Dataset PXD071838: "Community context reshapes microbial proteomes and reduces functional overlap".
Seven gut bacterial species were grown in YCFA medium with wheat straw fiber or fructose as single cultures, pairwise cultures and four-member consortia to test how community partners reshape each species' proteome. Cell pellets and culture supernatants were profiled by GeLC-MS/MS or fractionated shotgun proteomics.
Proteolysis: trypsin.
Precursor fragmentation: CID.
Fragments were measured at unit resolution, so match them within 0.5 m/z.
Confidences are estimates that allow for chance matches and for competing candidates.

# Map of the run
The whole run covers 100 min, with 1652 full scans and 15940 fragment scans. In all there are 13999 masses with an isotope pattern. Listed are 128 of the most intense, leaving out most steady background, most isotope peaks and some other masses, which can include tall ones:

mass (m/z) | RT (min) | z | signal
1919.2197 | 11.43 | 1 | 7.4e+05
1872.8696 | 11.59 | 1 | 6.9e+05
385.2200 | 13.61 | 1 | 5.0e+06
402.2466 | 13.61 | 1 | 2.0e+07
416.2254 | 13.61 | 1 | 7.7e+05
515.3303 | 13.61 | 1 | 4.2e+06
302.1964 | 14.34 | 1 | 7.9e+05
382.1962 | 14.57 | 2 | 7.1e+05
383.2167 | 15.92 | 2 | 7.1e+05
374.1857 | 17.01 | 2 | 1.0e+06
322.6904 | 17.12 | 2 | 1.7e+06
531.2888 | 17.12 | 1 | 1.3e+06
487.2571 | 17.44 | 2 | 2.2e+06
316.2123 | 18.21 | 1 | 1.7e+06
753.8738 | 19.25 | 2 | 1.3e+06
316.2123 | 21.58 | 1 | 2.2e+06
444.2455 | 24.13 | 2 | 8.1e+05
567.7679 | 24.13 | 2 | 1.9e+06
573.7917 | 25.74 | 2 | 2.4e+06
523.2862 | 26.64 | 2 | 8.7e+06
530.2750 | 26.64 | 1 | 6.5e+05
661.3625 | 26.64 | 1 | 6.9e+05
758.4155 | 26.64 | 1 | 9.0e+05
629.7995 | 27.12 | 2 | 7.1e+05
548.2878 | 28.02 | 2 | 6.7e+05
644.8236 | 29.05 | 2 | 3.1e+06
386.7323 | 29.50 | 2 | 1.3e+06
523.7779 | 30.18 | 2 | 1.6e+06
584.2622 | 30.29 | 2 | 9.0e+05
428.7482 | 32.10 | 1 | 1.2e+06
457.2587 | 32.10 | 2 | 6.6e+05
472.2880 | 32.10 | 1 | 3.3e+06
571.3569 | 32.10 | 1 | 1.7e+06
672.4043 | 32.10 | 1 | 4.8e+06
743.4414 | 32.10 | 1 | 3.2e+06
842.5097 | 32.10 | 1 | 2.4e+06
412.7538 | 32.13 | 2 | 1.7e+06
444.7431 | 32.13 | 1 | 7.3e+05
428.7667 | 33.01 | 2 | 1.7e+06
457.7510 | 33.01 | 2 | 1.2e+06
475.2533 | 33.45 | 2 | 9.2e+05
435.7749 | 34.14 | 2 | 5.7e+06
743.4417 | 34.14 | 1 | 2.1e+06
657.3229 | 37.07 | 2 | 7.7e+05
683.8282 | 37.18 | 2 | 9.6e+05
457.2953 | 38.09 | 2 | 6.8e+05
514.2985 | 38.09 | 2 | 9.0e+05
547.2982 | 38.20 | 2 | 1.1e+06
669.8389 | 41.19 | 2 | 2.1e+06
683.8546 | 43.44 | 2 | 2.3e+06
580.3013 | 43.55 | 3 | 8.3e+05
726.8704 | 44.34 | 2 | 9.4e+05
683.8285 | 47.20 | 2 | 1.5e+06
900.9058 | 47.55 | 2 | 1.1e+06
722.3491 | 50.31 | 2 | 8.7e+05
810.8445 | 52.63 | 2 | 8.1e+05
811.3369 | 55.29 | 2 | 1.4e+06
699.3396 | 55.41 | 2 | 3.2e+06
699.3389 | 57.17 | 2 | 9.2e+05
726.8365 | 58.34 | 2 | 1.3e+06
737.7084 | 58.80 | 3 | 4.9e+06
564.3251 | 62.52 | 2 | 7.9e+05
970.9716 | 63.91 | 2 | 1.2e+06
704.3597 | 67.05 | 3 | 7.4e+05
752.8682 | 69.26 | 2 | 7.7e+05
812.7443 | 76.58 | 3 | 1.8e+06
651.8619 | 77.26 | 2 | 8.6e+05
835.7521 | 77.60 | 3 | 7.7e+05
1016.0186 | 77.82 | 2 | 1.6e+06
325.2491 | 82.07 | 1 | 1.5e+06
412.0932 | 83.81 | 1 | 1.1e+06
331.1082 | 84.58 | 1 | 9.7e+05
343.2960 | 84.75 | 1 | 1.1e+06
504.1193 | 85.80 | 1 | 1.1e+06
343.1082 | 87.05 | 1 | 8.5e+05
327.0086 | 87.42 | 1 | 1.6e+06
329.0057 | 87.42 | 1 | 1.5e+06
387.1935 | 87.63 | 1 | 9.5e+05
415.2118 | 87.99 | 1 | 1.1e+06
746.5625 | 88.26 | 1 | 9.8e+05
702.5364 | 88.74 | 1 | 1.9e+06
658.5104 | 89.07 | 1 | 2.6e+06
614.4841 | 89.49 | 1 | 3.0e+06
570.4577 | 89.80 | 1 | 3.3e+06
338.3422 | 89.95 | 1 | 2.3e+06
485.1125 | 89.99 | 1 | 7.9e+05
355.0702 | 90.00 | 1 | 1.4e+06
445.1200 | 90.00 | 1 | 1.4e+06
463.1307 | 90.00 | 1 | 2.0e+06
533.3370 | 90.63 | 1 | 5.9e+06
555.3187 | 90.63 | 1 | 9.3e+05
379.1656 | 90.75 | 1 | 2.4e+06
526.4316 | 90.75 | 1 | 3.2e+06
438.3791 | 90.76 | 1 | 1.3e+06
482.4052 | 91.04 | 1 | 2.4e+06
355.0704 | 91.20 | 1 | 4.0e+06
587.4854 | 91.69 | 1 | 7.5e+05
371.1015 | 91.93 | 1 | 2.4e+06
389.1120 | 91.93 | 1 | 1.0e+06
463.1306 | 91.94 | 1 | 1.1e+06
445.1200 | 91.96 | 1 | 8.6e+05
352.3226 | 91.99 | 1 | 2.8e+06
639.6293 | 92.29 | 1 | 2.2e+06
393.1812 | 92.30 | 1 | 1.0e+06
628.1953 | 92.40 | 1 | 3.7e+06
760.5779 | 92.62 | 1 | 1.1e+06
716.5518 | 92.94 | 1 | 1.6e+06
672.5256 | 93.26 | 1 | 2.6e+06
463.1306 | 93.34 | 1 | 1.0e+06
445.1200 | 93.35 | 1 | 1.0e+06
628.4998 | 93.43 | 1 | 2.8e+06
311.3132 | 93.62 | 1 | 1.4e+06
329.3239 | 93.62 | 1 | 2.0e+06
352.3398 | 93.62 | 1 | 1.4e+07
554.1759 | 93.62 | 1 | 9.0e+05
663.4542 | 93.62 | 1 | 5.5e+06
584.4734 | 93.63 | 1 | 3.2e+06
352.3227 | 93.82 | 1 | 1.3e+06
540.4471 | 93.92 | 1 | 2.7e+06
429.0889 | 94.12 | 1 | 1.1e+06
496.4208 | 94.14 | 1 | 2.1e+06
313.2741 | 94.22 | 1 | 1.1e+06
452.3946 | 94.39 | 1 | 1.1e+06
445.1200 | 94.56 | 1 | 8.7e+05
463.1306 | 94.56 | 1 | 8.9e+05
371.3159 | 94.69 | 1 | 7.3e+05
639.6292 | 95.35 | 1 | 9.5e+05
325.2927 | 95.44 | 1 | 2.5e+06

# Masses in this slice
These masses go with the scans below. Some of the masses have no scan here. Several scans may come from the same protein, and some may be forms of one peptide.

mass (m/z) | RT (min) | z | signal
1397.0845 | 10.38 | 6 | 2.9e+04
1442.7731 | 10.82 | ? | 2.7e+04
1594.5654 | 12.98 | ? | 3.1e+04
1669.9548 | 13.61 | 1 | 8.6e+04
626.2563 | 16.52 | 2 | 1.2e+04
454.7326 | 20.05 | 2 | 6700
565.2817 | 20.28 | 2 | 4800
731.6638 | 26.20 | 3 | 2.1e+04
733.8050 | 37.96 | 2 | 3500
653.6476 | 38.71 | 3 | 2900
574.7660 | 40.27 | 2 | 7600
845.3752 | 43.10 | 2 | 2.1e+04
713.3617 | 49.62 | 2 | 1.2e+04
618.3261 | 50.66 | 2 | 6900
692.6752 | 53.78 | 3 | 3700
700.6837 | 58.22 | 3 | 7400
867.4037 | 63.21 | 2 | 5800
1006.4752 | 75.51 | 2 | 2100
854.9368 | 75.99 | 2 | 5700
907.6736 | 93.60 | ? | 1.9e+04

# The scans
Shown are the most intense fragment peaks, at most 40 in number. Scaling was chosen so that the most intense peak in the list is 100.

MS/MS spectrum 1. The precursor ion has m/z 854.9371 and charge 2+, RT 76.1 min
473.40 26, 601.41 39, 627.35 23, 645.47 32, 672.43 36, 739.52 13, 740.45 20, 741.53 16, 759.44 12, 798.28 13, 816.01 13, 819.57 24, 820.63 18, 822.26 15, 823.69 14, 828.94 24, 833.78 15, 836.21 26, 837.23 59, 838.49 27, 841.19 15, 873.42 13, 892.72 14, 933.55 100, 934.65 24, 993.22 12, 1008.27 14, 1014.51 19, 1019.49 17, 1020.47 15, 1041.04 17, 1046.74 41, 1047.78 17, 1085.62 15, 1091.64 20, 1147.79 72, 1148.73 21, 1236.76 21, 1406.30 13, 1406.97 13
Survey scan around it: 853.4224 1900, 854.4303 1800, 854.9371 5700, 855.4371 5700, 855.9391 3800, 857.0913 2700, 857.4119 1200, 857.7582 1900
Explained peaks: 473.40 y4; 601.41 y5; 672.43 y6; 819.57 y7; 933.55 y8; 1046.74 y9; 1147.79 y10; 1236.76 b11; 1406.97 b13; 645.47 b6-H2O; 873.42 b8-NH3; 1019.49 b9-H2O; 1091.64 b10-NH3; 934.65 y8 M+1; 1047.78 y9 M+1; 1148.73 y10 M+1
ID: EGDFLTLNFAQGIQR
Chance of being right: 99%
Source protein: Alpha-D-xyloside xylohydrolase (SAMN02745229_00985, A0A1M5WB85, Butyrivibrio fibrisolvens)

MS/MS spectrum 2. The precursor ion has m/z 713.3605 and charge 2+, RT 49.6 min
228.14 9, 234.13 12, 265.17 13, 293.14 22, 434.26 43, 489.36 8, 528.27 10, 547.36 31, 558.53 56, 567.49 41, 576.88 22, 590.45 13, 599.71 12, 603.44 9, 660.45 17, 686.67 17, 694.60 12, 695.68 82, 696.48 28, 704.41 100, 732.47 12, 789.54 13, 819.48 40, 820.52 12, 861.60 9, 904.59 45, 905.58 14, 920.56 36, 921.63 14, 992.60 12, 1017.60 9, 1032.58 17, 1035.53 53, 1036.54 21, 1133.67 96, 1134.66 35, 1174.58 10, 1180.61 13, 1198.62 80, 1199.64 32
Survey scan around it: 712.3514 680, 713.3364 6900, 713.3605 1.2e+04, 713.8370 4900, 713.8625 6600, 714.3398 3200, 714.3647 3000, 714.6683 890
Explained peaks: 234.13 y2; 434.26 y4; 547.36 y5; 660.45 y6; 789.54 y7; 904.59 y8; 1032.58 y9; 1133.67 y10; 567.49 y10++; 293.14 b2; 992.60 b8; 1174.58 b10-H2O; 265.17 a2; 704.41 p-H2O++; 905.58 y8 M+1; 1134.66 y10 M+1
ID: YETQDEILSISK
Chance of being right: 99%
Source protein: Alpha-D-xyloside xylohydrolase (SAMN02745229_00985, A0A1M5WB85, Butyrivibrio fibrisolvens)

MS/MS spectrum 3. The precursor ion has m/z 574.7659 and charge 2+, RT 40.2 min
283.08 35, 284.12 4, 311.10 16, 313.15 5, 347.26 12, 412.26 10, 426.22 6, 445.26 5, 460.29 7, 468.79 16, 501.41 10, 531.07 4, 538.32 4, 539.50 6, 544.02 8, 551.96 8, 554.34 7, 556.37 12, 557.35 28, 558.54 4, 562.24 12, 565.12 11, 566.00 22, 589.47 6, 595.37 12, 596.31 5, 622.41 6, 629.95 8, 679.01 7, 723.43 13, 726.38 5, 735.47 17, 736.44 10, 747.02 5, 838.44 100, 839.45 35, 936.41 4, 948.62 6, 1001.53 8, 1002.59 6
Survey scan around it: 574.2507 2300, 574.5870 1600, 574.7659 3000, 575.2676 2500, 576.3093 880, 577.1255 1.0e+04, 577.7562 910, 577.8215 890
Explained peaks: 538.32 y4; 595.37 y5; 723.43 y6; 838.44 y7; 1001.53 y8; 501.41 y8++; 311.10 b2; 426.22 b3; 554.34 b4; 726.38 b6; 283.08 a2; 566.00 p-H2O++; 596.31 y5 M+1
ID: FYDQGDIYK
Chance of being right: 99%
Source protein: Methionine--tRNA ligase (metG, A0A1M5ZXV0, Butyrivibrio fibrisolvens)

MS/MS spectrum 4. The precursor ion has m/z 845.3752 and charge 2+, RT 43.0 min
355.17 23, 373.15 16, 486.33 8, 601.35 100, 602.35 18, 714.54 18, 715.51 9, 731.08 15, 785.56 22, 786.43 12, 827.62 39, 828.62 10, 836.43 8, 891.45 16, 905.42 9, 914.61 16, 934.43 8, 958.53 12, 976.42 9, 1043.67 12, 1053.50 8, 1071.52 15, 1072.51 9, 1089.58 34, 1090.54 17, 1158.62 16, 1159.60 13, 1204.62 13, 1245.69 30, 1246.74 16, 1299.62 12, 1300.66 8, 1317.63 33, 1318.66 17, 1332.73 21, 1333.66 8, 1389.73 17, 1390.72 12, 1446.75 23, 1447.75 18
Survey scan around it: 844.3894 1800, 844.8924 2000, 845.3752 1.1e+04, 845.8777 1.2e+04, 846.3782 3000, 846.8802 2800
Explained peaks: 486.33 y4; 601.35 y5; 714.54 y6; 785.56 y7; 914.61 y8; 1043.67 y9; 1158.62 y10; 1245.69 y11; 1332.73 y12; 1389.73 y13; 731.08 y14++; 905.42 b10; 976.42 b11; 1089.58 b12; 1204.62 b13; 1317.63 b14; 1446.75 b15; 958.53 b11-H2O; 1071.52 b12-H2O; 1299.62 b14-H2O; 836.43 p-H2O++; 602.35 y5 M+1; 715.51 y6 M+1; 786.43 y7 M+1; 1072.51 b12-H2O M+1; 1090.54 b12 M+1; 1159.60 y10 M+1; 1246.74 y11 M+1; 1300.66 b14-H2O M+1; 1318.66 b14 M+1; 1333.66 y12 M+1; 1390.72 y13 M+1; 1447.75 b15 M+1
ID: GGDAGSSDEEAIDIEPK
Chance of being right: 99%
Source protein: Methionine--tRNA ligase (metG, A0A1M5ZXV0, Butyrivibrio fibrisolvens)

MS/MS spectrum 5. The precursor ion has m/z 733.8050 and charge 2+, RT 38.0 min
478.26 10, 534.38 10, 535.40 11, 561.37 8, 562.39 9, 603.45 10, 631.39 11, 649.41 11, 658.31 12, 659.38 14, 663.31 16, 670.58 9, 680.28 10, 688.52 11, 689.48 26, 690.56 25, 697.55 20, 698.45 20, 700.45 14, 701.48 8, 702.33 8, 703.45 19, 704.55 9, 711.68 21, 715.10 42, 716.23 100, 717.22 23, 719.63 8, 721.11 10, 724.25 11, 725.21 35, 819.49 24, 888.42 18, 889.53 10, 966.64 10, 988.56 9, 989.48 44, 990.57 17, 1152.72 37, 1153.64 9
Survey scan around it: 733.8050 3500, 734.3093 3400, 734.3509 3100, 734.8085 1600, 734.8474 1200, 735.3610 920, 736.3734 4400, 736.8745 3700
Explained peaks: 562.39 y5; 888.42 y7; 989.48 y8; 1152.72 y9; 478.26 b5; 561.37 b6-H2O; 724.25 b7-H2O; 889.53 y7 M+1; 990.57 y8 M+1; 1153.64 y9 M+1
ID: DGAAYTYYDENGK
Chance of being right: 90%
Source protein: Alpha-D-xyloside xylohydrolase (SAMN02745229_00985, A0A1M5WB85, Butyrivibrio fibrisolvens)

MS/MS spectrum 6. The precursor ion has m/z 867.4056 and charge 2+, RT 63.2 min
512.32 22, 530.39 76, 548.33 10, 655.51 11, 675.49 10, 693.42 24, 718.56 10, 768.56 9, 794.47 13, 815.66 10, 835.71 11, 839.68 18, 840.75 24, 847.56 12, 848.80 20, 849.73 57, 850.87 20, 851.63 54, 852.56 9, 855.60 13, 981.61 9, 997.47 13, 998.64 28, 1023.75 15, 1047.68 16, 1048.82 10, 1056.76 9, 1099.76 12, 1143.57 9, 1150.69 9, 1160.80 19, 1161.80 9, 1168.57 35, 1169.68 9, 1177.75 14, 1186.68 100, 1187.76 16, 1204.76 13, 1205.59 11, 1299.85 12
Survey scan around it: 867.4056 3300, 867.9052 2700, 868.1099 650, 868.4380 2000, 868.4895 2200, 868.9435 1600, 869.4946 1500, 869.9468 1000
Explained peaks: 530.39 y5; 693.42 y6; 794.47 y7; 851.63 y8; 998.64 y9; 1099.76 y10; 1186.68 y11; 1299.85 y12; 548.33 b5; 1204.76 b11; 512.32 y5-H2O; 675.49 y6-H2O; 981.61 y9-NH3; 718.56 b7-H2O; 1023.75 b10-H2O; 852.56 y8 M+1; 1187.76 y11 M+1; 1205.59 b11 M+1
ID: GFETLSTFGTYPN[Deamidated]GNK
Chance of being right: 75%
Runners-up: GFETLSTFGTYPNGN[Deamidated]K, probability 15%
The fragments leave the site open.
Source protein: Methionine--tRNA ligase (metG, A0A1M5ZXV0, Butyrivibrio fibrisolvens)

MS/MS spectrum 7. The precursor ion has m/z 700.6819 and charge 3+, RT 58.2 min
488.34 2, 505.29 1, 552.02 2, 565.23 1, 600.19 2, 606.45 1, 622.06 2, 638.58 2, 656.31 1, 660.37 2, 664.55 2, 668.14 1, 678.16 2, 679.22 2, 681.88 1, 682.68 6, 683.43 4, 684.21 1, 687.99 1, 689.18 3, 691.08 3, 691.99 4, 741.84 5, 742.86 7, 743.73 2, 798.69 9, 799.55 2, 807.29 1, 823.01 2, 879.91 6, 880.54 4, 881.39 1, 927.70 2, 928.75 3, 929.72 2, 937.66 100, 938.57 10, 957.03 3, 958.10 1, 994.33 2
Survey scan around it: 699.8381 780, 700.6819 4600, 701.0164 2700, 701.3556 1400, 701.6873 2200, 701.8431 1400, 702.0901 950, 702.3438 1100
Explained peaks: 552.02 y9++; 741.84 y12++; 798.69 y13++; 879.91 y14++; 937.66 y15++; 742.86 b12++
ID: LIDYINEHPEFIQPESR
Chance of being right: 85%
Runners-up: other, probability 15%
Source protein: Methionine--tRNA ligase (metG, A0A1M5ZXV0, Butyrivibrio fibrisolvens)

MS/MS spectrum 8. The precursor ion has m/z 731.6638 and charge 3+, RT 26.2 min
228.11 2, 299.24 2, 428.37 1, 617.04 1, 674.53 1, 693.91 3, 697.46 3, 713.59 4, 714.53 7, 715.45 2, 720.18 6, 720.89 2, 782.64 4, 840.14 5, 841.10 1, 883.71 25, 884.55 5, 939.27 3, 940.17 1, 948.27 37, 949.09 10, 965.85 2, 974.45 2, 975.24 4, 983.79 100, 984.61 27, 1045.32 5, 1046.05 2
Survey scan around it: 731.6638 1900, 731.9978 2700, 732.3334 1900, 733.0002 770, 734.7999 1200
Explained peaks: 782.64 y14++; 840.14 y15++; 883.71 y16++; 948.27 y17++; 983.79 y18++; 693.91 y19+++; 228.11 b2; 299.24 b3
ID: NLAESDTDDAGKENQVETEK
Chance of being right: 90%
Source protein: Alpha-D-xyloside xylohydrolase (SAMN02745229_00985, A0A1M5WB85, Butyrivibrio fibrisolvens)

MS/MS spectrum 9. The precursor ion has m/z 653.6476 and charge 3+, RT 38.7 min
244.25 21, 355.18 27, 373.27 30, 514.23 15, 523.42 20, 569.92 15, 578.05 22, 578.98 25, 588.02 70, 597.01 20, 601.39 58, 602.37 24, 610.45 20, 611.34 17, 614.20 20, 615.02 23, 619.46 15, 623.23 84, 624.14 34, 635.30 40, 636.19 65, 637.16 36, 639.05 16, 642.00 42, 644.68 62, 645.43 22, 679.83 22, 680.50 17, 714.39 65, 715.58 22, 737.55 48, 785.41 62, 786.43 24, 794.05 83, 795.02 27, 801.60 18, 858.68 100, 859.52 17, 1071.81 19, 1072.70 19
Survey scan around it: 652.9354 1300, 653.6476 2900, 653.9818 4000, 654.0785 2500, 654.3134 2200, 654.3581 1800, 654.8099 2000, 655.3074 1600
Explained peaks: 244.25 y2; 373.27 y3; 601.39 y5; 785.41 y7; 523.42 b11++; 588.02 b12++; 679.83 b14++; 737.55 b15++; 794.05 b16++; 858.68 b17++; 355.18 y3-H2O; 514.23 b11-H2O++; 578.98 b12-H2O++; 623.23 y11++ or b13++; 714.39 y6 or b8; 602.37 y5 M+1; 786.43 y7 M+1
ID: LRGGDAGSSDEEAIDIEPK
Chance of being right: 99%
Source protein: Methionine--tRNA ligase (metG, A0A1M5ZXV0, Butyrivibrio fibrisolvens)

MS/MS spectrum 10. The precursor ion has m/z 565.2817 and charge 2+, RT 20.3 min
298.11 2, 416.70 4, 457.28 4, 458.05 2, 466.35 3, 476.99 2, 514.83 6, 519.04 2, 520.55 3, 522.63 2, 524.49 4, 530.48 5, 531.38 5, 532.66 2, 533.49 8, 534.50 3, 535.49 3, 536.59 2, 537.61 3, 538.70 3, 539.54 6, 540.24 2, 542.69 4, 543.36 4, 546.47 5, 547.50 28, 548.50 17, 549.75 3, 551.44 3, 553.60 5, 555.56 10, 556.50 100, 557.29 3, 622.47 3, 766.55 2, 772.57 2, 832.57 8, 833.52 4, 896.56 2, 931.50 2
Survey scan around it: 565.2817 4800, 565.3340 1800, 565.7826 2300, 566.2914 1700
Explained peaks: -
ID: no peptide assigned

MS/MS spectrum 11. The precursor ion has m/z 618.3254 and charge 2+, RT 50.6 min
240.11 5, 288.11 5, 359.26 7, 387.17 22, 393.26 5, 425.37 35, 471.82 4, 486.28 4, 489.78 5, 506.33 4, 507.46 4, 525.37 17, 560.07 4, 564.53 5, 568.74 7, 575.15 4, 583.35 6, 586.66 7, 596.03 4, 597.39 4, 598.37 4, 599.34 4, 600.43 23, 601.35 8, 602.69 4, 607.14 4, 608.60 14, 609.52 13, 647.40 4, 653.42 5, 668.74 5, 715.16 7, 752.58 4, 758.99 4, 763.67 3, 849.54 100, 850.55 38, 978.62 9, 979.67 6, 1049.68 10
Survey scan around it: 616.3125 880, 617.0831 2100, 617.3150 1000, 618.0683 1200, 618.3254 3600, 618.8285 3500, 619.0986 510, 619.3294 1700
Explained peaks: 393.26 y3; 506.33 y4; 653.42 y5; 752.58 y6; 849.54 y7; 425.37 y7++; 978.62 y8; 489.78 y8++; 1049.68 y9; 525.37 y9++; 387.17 b4; 583.35 b6; 240.11 b3-H2O; 359.26 a4; 850.55 y7 M+1; 979.67 y8 M+1
ID: VSAEPVM[Oxidation]LFAR
Chance of being right: 99%
Source protein: Methionine--tRNA ligase (metG, A0A1M5ZXV0, Butyrivibrio fibrisolvens)

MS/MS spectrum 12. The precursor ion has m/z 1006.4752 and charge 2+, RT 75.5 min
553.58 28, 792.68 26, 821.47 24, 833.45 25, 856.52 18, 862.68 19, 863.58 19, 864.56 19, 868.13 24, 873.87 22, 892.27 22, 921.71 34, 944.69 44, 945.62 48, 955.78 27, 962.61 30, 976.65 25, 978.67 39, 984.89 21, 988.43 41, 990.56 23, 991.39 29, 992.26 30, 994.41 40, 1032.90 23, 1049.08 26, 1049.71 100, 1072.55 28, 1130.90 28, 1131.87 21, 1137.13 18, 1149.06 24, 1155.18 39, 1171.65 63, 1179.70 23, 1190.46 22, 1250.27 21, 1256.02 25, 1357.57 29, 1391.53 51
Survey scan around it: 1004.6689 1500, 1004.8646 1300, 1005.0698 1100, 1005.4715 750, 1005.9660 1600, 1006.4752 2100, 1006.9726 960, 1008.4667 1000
Explained peaks: 1049.71 y9; 1391.53 y13; 868.13 y16++; 962.61 b9; 944.69 b9-H2O; 792.68 y7 or b7; 863.58 b8 or y8
ID: EFEDVATAVWATETAQSR at M+1
Chance of being right: 45%
Runners-up: other, probability 55%
Source protein: Putative multiple sugar transport system substrate-binding protein (SAMN02745229_00831, A0A1M5V1I0, Butyrivibrio fibrisolvens), if the peptide is right

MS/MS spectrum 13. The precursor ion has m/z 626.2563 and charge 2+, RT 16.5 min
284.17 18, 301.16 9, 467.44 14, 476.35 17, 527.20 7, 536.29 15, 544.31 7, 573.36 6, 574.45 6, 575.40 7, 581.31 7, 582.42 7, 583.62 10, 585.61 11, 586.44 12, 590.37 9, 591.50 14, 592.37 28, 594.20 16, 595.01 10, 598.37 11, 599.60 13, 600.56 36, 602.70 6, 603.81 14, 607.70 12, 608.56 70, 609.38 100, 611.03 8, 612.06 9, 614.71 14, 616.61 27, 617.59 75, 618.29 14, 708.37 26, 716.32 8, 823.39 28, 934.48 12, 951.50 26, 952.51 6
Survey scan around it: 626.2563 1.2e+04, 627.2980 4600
Explained peaks: 536.29 y4; 708.37 y6; 823.39 y7; 951.50 y8; 476.35 y8++; 301.16 b2; 544.31 b4; 716.32 b6; 934.48 y8-NH3; 284.17 b2-NH3; 527.20 b4-NH3; 573.36 a5; 617.59 p-H2O++; 952.51 y8 M+1
ID: WNQDGDNM[Oxidation]QK
Chance of being right: 90%
Source protein: Putative multiple sugar transport system substrate-binding protein (SAMN02745229_00831, A0A1M5V1I0, Butyrivibrio fibrisolvens)

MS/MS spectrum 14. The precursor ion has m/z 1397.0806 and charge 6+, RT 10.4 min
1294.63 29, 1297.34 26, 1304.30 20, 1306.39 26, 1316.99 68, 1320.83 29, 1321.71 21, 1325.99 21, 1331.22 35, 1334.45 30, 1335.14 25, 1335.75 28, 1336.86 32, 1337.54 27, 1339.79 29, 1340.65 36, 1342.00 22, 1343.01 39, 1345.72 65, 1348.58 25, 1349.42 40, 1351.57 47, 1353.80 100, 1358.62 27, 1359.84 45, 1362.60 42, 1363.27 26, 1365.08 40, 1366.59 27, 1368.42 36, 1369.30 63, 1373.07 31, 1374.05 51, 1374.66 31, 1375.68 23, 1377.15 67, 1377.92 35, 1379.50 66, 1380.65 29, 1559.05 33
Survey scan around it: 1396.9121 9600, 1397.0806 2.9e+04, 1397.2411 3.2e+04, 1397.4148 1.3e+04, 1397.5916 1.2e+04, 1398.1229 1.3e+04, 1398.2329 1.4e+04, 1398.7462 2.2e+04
Explained peaks: -
ID: no peptide assigned

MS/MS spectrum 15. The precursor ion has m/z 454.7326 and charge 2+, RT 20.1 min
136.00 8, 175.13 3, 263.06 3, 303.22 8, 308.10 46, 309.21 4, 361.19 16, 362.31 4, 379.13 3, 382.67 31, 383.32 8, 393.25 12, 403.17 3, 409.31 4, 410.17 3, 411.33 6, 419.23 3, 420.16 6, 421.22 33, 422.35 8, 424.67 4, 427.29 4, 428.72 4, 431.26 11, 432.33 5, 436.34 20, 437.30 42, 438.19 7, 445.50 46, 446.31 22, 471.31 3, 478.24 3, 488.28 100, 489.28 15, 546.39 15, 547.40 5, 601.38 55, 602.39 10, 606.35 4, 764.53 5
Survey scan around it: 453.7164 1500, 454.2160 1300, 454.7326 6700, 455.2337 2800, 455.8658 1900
Explained peaks: 175.13 y1; 303.22 y2; 431.26 y3; 488.28 y4; 601.38 y5; 764.53 y6; 382.67 y6++; 411.33 y7++; 308.10 b3; 421.22 b4; 478.24 b5; 606.35 b6; 471.31 y4-NH3; 403.17 b4-H2O; 393.25 a4; 445.50 p-H2O++; 136.00 Imm-Y; 422.35 b4 M+1; 489.28 y4 M+1; 602.39 y5 M+1
ID: SGYLGQQR
Chance of being right: 99%
Source protein: Alpha-D-xyloside xylohydrolase (SAMN02745229_00985, A0A1M5WB85, Butyrivibrio fibrisolvens)

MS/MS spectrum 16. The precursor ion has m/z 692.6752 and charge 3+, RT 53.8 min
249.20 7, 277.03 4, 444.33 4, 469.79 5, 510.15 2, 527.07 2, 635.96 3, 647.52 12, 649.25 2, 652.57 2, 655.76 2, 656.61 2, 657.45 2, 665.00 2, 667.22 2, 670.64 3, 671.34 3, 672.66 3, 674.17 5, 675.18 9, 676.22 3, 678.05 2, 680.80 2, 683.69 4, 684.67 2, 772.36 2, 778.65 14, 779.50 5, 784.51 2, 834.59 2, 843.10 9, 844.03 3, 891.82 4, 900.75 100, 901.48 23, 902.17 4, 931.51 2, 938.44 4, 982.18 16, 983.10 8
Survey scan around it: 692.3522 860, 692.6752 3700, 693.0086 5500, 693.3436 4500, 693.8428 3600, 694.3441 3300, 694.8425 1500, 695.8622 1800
Explained peaks: 444.33 y4; 938.44 y8; 469.79 y8++; 647.52 y11++; 778.65 y13++; 843.10 y14++; 982.18 y16++; 277.03 b2; 249.20 a2; 900.75 y15++ or b15++
ID: IYDEYVNQLPM[Oxidation]HIPAEK
Chance of being right: 99%
Source protein: Alpha-D-xyloside xylohydrolase (SAMN02745229_00985, A0A1M5WB85, Butyrivibrio fibrisolvens)

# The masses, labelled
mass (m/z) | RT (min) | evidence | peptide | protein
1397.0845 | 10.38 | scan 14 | not assigned | -
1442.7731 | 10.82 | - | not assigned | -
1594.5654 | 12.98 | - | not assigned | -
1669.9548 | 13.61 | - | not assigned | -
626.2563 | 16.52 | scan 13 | WNQDGDNM[Oxidation]QK | Putative multiple sugar transport system substrate-binding protein (A0A1M5V1I0)
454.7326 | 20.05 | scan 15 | SGYLGQQR | Alpha-D-xyloside xylohydrolase (A0A1M5WB85)
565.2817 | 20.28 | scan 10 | not assigned | -
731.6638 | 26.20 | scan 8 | NLAESDTDDAGKENQVETEK | Alpha-D-xyloside xylohydrolase (A0A1M5WB85)
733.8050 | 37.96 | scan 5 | DGAAYTYYDENGK | Alpha-D-xyloside xylohydrolase (A0A1M5WB85)
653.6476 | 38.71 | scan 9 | LRGGDAGSSDEEAIDIEPK | metG
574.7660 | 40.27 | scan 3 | FYDQGDIYK | metG
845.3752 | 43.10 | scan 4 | GGDAGSSDEEAIDIEPK | metG
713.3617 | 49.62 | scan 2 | YETQDEILSISK | Alpha-D-xyloside xylohydrolase (A0A1M5WB85)
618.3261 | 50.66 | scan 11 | VSAEPVM[Oxidation]LFAR | metG
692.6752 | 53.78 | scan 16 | IYDEYVNQLPM[Oxidation]HIPAEK | Alpha-D-xyloside xylohydrolase (A0A1M5WB85)
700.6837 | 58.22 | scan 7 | LIDYINEHPEFIQPESR | metG
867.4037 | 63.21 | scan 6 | GFETLSTFGTYPN[Deamidated]GNK (site uncertain) | metG
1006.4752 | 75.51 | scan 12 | EFEDVATAVWATETAQSR at M+1 (only a guess) | Putative multiple sugar transport system substrate-binding protein (A0A1M5V1I0), if the peptide is right
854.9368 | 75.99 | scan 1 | EGDFLTLNFAQGIQR | Alpha-D-xyloside xylohydrolase (A0A1M5WB85)
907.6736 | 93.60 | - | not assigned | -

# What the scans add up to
- Scans 1, 2, 5, 8, 15 and 16: 6 peptides of Alpha-D-xyloside xylohydrolase (SAMN02745229_00985, A0A1M5WB85, Butyrivibrio fibrisolvens). These scans cover residues 18-32, 94-106, 283-294, 426-442, 464-483 and 497-504 of its 819 residues.
- Scans 3, 4, 6, 7, 9 and 11: 6 peptides of Methionine--tRNA ligase (metG, A0A1M5ZXV0, Butyrivibrio fibrisolvens). These scans cover residues 114-122, 173-189, 485-511 and 562-580 of its 688 residues.